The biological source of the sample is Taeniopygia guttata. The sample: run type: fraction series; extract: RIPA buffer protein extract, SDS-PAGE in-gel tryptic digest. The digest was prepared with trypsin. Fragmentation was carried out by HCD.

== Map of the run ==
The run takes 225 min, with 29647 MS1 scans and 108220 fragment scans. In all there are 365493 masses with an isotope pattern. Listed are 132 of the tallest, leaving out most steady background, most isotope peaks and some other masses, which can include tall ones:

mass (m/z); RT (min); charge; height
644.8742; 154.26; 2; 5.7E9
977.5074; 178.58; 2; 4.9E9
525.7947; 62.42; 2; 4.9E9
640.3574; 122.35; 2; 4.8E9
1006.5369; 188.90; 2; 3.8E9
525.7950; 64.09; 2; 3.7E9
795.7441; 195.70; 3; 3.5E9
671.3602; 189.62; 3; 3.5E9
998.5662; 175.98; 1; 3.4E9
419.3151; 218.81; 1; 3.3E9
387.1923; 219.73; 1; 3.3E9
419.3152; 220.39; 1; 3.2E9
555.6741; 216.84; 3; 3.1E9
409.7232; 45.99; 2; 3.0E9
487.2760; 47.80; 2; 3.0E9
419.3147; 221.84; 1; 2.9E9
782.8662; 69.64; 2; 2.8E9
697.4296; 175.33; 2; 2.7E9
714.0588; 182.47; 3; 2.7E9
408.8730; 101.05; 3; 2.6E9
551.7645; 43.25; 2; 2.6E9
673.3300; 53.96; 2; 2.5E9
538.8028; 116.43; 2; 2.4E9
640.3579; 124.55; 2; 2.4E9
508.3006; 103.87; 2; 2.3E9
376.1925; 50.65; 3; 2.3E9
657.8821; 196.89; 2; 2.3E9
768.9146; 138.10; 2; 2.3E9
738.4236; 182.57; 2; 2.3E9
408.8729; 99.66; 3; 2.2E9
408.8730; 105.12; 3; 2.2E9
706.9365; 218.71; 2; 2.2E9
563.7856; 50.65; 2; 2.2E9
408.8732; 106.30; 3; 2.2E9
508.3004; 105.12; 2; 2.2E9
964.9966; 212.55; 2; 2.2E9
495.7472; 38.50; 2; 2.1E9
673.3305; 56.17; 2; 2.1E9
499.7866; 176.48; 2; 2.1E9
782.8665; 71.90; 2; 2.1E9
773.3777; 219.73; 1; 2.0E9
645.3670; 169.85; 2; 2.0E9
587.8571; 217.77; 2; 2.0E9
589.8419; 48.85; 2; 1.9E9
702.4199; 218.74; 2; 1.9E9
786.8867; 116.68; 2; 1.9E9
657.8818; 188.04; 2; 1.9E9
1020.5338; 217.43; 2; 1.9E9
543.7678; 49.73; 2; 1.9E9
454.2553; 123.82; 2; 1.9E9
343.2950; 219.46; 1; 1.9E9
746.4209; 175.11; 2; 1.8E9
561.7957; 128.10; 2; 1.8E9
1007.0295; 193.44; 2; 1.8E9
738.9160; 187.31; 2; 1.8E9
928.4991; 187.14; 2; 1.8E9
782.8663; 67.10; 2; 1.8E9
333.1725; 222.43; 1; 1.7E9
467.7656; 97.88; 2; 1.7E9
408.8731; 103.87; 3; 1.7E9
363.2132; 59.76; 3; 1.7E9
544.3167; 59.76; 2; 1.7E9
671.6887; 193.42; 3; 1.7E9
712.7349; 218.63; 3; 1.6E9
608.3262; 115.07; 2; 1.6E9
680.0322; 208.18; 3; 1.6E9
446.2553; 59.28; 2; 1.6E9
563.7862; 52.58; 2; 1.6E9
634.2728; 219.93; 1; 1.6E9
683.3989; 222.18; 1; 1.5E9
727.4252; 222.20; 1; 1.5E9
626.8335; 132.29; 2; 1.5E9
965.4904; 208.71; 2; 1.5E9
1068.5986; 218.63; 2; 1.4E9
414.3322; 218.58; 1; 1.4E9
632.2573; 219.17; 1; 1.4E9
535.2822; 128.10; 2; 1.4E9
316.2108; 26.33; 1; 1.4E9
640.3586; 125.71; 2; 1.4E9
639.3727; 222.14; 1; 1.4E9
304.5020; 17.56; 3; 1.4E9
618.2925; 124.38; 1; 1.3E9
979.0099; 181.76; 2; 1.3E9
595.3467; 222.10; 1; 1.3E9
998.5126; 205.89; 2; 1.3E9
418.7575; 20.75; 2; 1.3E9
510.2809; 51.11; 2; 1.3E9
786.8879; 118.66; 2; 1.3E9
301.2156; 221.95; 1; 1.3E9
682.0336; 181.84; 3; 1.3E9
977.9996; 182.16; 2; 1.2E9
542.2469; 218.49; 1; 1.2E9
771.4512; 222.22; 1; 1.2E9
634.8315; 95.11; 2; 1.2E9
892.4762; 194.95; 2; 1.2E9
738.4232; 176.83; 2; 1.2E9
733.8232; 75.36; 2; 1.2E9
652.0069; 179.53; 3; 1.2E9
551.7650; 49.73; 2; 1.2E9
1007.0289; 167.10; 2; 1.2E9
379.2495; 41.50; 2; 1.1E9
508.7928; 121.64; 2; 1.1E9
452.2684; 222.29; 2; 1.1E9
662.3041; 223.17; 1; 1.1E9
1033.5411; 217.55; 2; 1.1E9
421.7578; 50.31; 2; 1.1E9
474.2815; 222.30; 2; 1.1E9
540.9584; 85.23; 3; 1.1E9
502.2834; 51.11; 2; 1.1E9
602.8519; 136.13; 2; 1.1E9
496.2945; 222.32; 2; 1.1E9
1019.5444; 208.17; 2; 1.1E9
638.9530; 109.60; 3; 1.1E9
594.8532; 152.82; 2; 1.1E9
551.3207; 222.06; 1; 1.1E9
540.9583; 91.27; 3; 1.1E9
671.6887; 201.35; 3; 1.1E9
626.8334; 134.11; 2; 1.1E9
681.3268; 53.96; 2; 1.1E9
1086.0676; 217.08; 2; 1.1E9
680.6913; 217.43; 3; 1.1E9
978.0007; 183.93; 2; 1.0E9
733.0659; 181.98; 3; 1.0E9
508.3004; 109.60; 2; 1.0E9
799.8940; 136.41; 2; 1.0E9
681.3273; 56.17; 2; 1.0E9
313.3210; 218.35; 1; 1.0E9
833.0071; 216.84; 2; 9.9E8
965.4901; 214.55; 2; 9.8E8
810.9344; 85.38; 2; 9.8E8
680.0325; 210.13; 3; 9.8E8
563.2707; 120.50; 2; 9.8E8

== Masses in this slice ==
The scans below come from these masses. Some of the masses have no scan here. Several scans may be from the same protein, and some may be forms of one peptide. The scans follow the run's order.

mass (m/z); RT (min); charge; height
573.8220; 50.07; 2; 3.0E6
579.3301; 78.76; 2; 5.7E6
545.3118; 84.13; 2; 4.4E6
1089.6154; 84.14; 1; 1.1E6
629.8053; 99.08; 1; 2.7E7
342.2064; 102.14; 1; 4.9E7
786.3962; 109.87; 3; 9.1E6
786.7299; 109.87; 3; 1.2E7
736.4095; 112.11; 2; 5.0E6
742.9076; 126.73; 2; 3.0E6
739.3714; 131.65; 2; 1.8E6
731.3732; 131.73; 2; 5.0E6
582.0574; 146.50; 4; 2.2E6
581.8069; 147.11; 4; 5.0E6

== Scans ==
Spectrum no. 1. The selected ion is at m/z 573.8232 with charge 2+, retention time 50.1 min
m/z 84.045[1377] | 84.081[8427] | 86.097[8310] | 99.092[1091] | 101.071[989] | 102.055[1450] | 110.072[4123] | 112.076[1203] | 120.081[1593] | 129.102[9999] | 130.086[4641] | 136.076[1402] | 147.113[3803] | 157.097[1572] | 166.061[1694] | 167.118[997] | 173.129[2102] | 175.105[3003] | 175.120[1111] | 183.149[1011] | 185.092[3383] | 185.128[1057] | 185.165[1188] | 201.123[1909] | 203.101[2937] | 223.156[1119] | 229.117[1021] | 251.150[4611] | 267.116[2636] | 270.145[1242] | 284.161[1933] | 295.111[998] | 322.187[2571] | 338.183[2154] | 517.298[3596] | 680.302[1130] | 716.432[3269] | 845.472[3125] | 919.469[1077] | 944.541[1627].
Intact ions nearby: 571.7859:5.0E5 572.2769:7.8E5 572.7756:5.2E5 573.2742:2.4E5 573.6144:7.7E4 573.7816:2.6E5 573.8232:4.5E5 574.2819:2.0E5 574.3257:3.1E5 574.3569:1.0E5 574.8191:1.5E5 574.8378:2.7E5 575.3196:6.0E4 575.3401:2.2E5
Peak labels:
  129.102 y1-H2O
  84.081 imm(K-NH3)
  86.097 imm(L/I)
  130.086 y1-NH3
  147.113 y1
  185.092 b2-H2O
  716.432 y7
  845.472 y8
  175.105 a2
  203.101 b2
  284.161 b3-H2O
  944.541 y9
  102.055 imm(E)
  84.045 imm(E-H2O)
  101.071 imm(Q)
First choice: TTVEGIQATVK - probable, 90%

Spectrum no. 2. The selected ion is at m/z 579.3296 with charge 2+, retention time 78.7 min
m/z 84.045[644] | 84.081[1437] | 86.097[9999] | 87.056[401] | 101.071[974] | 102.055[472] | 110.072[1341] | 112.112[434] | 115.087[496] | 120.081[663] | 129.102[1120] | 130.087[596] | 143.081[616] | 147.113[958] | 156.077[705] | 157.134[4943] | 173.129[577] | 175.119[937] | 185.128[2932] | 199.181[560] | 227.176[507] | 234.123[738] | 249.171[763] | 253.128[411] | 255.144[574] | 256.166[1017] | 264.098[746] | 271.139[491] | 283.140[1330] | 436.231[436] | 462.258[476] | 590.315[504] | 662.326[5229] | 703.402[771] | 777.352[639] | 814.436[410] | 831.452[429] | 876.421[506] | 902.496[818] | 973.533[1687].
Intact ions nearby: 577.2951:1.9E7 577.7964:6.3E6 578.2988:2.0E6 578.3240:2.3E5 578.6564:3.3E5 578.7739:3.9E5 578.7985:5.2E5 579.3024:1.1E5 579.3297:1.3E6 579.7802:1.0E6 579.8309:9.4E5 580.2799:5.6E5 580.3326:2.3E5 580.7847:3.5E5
Peak labels:
  86.097 imm(L/I)
  157.134 a2
  185.128 b2
  973.533 y9
  84.081 imm(K-NH3)
  129.102 y1-H2O
  256.166 b3
  101.071 imm(Q)
  147.113 y1
  902.496 y8
  703.402 y6
  84.045 imm(Q-NH3)
  143.081 int(AA)
  130.087 y1-NH3
  590.315 y5
  115.087 int(AA-CO)
  271.139 int(AAQ)
  462.258 y4
  831.452 y7
  814.436 y7-NH3
First choice: AIAAQLQDSLK - secure, 99%

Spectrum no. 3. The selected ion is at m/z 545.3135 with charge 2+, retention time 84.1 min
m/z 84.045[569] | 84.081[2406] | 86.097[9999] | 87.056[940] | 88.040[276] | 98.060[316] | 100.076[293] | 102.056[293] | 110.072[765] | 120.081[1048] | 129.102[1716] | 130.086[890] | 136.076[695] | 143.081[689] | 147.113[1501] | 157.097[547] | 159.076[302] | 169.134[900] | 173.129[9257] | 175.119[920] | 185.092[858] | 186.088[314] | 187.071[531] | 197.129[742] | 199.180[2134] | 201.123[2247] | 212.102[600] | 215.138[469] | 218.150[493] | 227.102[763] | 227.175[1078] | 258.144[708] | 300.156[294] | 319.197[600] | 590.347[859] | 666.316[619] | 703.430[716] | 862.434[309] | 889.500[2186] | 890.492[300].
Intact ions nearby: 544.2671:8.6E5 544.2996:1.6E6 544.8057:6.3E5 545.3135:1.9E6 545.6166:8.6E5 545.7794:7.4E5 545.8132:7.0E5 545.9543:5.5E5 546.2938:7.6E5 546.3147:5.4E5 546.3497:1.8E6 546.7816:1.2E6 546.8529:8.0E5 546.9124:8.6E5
Peak labels:
  86.097 imm(L/I)
  173.129 a2
  84.081 imm(K-NH3)
  201.123 b2
  889.500 y9
  129.102 y1-H2O
  147.113 y1
  130.086 y1-NH3
  590.347 y6
  197.129 int(LT-H2O)
  703.430 y7
  258.144 b3
  319.197 y3
  84.045 imm(E-H2O)
  187.071 int(GE)
  218.150 y2
  215.138 int(LT)
  159.076 int(SA)
  300.156 int(LGE)
  102.056 imm(E)
First choice: SLGEISALTAK - secure, 99%

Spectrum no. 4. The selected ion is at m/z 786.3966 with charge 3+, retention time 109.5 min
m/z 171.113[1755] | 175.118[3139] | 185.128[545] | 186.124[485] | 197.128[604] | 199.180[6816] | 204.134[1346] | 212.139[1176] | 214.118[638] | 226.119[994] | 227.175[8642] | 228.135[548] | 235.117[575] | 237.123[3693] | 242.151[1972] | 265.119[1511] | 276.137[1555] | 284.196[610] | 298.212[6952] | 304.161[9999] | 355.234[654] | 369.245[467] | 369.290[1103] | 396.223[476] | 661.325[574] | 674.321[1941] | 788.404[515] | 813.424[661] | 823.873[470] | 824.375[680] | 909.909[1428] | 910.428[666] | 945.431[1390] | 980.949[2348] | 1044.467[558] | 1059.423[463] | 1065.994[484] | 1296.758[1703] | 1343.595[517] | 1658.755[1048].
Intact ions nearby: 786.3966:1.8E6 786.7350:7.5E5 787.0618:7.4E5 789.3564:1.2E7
Peak labels:
  304.161 y2
  227.175 b2
  298.212 b3
  199.180 a2
  175.118 y1
  980.949 y18^2
  242.151 int(AVA)
  674.321 y11^2
  171.113 int(AV)
  909.909 y16^2
  945.431 y17^2
  824.375 y14^2 M+1
  355.234 int(LAVA)
  284.196 int(LAV)
  185.128 int(LA)
  1065.994 y20^2
  823.873 y14^2
First choice: LLAVAATAPSDAPNRDEVFDER - probable, 90%

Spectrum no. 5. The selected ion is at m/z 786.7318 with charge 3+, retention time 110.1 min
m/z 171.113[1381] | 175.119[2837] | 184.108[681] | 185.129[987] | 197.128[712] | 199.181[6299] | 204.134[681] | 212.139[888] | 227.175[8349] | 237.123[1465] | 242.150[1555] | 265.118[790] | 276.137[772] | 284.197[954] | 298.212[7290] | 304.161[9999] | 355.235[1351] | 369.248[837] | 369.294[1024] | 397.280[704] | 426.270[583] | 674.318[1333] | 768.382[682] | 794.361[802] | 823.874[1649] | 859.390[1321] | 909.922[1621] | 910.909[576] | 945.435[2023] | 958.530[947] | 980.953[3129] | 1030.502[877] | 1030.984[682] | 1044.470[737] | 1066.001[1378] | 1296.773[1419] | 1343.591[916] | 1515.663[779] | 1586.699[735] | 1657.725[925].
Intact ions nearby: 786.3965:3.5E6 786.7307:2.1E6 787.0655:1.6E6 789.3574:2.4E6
Peak labels:
  304.161 y2
  227.175 b2
  298.212 b3
  199.181 a2
  980.953 y18^2
  175.119 y1
  945.435 y17^2
  823.874 y14^2
  909.922 y16^2
  242.150 int(AVA)
  171.113 int(AV)
  1066.001 y20^2
  355.235 int(LAVA)
  674.318 y11^2
  859.390 y15^2
  185.129 int(LA)
  284.197 int(LAV)
  794.361 y6
  397.280 b4
First choice: LLAVAATAPSDAPNRDEVFDER at M+1 - secure, 99%

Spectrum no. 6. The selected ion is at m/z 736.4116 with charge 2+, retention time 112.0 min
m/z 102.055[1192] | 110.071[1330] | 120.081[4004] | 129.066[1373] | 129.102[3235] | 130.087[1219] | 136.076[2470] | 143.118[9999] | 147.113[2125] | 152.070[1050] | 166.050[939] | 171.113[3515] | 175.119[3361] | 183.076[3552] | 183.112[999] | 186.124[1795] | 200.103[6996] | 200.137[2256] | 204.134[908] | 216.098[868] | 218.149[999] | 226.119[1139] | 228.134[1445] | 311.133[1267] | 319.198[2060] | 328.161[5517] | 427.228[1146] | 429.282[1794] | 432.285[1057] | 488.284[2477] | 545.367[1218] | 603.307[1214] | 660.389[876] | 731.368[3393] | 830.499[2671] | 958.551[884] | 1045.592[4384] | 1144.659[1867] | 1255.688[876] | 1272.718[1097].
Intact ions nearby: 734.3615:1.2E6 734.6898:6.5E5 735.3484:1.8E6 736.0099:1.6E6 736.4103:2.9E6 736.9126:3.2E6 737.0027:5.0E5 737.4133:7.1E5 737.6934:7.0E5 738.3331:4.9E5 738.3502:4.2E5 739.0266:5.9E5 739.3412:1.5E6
Peak labels:
  143.118 int(GL-CO)
  200.103 b2
  328.161 b3
  1045.592 y10
  183.076 b2-NH3
  171.113 int(GL)
  129.102 y1-H2O
  830.499 y8
  200.137 y2-H2O
  147.113 y1
  319.198 y3
  1144.659 y11
  228.134 int(QV)
  311.133 b3-NH3
  130.087 y1-NH3
  545.367 y5
  427.228 b4
  1272.718 y12
  432.285 y4
  218.149 y2
  958.551 y9
  1255.688 y12-NH3
  660.389 y6
  216.098 int(SQ)
First choice: AQQVSQGLDLLTAK - secure, 99%

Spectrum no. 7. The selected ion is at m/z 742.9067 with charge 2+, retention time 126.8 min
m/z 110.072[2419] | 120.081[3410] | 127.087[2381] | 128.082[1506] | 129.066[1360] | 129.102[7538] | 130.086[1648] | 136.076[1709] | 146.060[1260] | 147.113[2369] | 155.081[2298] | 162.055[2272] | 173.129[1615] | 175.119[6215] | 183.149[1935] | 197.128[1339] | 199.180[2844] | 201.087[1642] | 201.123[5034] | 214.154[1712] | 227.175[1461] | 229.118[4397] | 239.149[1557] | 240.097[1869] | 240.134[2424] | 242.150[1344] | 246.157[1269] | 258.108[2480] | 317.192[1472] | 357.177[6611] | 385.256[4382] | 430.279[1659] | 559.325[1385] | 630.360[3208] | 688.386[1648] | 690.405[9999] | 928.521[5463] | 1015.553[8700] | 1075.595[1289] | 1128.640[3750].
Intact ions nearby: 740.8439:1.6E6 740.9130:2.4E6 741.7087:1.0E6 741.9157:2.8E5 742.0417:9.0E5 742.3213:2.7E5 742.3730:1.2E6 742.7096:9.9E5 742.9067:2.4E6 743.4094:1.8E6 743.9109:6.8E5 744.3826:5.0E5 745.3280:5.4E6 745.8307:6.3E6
Peak labels:
  1015.553 y10
  357.177 b3
  175.119 y1
  928.521 y9
  201.123 a2
  229.118 b2
  1128.640 y11
  630.360 y6
  258.108 int(EQ)
  240.097 int(EQ-H2O)
  214.154 int(QL-CO)
  430.279 y4
  201.087 int(AE)
  317.192 y3
  559.325 y5
  242.150 int(QL)
  246.157 y2
First choice: VEQLSGQLAELAAR - secure, 99%

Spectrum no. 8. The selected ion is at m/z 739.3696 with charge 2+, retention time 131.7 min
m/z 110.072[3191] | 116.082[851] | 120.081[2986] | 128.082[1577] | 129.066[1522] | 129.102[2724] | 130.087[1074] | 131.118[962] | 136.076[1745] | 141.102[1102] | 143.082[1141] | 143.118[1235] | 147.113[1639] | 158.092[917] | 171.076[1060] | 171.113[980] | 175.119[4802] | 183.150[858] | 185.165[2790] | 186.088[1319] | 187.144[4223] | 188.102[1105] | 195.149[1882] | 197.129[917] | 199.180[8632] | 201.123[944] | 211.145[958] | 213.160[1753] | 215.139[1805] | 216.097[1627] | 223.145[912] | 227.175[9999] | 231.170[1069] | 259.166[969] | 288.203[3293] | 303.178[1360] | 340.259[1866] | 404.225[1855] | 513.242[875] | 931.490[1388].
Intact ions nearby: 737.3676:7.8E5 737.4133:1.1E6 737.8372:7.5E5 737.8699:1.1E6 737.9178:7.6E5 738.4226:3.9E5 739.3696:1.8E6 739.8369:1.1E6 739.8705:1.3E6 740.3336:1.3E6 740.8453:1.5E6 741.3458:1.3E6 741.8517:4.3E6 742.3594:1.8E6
Peak labels:
  175.119 y1
  187.144 a2
  288.203 y2
  215.139 b2
  931.490 y8
  158.092 y1-NH3
  197.129 b2-H2O
First choice: TLGQM[+15.9949]TDQLADLR - probable, 90%

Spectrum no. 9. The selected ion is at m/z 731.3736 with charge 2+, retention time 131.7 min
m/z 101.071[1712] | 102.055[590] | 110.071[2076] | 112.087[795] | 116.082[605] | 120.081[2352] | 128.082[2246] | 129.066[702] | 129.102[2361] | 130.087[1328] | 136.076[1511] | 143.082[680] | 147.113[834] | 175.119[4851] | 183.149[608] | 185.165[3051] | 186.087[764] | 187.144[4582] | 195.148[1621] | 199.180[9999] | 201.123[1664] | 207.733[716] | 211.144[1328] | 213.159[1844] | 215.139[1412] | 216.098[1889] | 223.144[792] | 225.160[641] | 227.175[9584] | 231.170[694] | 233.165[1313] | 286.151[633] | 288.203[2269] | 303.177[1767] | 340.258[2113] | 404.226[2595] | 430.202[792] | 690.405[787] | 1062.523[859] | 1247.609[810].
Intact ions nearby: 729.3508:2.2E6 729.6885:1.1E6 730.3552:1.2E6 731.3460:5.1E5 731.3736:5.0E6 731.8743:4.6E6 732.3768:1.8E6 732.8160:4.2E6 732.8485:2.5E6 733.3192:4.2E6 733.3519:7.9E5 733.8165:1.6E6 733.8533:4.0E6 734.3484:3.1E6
Compared with scan 8, this peptide measures about 15.99 Da lighter. Recurring here: scan 8's b2, y1 and y2.
Peak labels:
  175.119 y1
  187.144 a2
  288.203 y2
  101.071 imm(Q)
  215.139 b2
  1062.523 y9
  1247.609 y11
  112.087 imm(R-NH3)
First choice: TLGQMTDQLADLR - probable, 90%

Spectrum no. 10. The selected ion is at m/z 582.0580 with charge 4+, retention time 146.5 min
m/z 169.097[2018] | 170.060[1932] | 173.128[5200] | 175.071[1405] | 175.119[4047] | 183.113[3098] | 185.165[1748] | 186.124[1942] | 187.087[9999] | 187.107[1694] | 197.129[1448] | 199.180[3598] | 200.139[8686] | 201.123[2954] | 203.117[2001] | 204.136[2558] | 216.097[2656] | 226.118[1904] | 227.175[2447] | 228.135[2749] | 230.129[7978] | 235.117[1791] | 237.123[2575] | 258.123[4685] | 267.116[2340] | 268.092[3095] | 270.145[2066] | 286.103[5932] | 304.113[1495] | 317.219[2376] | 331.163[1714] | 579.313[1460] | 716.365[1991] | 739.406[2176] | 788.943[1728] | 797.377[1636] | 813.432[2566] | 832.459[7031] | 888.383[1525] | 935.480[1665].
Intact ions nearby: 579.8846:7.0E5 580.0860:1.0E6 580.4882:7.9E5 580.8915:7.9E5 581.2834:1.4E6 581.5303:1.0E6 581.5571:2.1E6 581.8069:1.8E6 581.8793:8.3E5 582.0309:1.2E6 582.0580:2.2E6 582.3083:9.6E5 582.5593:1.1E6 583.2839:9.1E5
Peak labels:
  230.129 a2
  832.459 y14^2
  286.103 int(DST-H2O)
  258.123 b2
  175.119 y1
  739.406 y12^2
  788.943 y13^2
  304.113 int(DST)
First choice: AWDSTVSVEEIRPHVTELVR at M+2 - probable, 90%

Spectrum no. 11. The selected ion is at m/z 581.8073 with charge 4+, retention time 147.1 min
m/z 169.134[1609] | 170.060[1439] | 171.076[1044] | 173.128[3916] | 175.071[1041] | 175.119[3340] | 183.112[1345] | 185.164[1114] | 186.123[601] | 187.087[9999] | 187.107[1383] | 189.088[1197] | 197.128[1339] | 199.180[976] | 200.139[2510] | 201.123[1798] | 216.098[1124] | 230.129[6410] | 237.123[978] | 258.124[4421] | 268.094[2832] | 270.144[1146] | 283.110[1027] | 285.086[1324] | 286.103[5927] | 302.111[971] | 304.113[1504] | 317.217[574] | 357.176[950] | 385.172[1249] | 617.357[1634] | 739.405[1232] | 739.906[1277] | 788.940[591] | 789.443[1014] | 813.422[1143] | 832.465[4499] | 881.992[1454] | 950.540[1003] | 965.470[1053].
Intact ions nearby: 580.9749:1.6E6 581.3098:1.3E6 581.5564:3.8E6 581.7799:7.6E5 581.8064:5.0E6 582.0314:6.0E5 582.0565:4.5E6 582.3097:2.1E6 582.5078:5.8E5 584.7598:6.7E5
Peak labels:
  230.129 a2
  286.103 int(DST-H2O)
  832.465 y14^2
  258.124 b2
  175.119 y1
  617.357 y5
  304.113 int(DST)
  881.992 y15^2
  739.906 y12^2 M+1
  739.405 y12^2
  789.443 y13^2 M+1
  950.540 y8
  788.940 y13^2
First choice: AWDSTVSVEEIRPHVTELVR at M+1 - probable, 90%

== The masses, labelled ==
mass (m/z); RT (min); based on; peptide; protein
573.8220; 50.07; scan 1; TTVEGIQATVK; VCL
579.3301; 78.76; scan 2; AIAAQLQDSLK; VCL
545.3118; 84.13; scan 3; SLGEISALTAK; VCL
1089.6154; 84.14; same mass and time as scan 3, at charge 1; SLGEISALTAK; VCL
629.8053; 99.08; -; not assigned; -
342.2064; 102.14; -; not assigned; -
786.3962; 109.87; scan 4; LLAVAATAPSDAPNRDEVFDER; VCL
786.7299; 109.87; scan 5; LLAVAATAPSDAPNRDEVFDER at M+1; VCL
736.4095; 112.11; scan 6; AQQVSQGLDLLTAK; VCL
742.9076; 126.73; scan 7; VEQLSGQLAELAAR; VCL
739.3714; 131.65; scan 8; TLGQM[+15.9949]TDQLADLR; VCL
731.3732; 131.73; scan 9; TLGQMTDQLADLR; VCL
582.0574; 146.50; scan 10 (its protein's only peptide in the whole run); AWDSTVSVEEIRPHVTELVR at M+2; GPX7 (rests on one peptide)
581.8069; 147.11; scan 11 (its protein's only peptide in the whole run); AWDSTVSVEEIRPHVTELVR at M+1; GPX7 (rests on one peptide)

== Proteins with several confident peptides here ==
- Scans 1, 2, 3, 4, 5, 6, 7, 8 and 9: 7 peptides of Vinculin (VCL, A0A674HT04). These scans cover residues 327-339, 353-366, 434-444, 548-561, 571-581, 608-629 and 656-666 of its 1068 residues.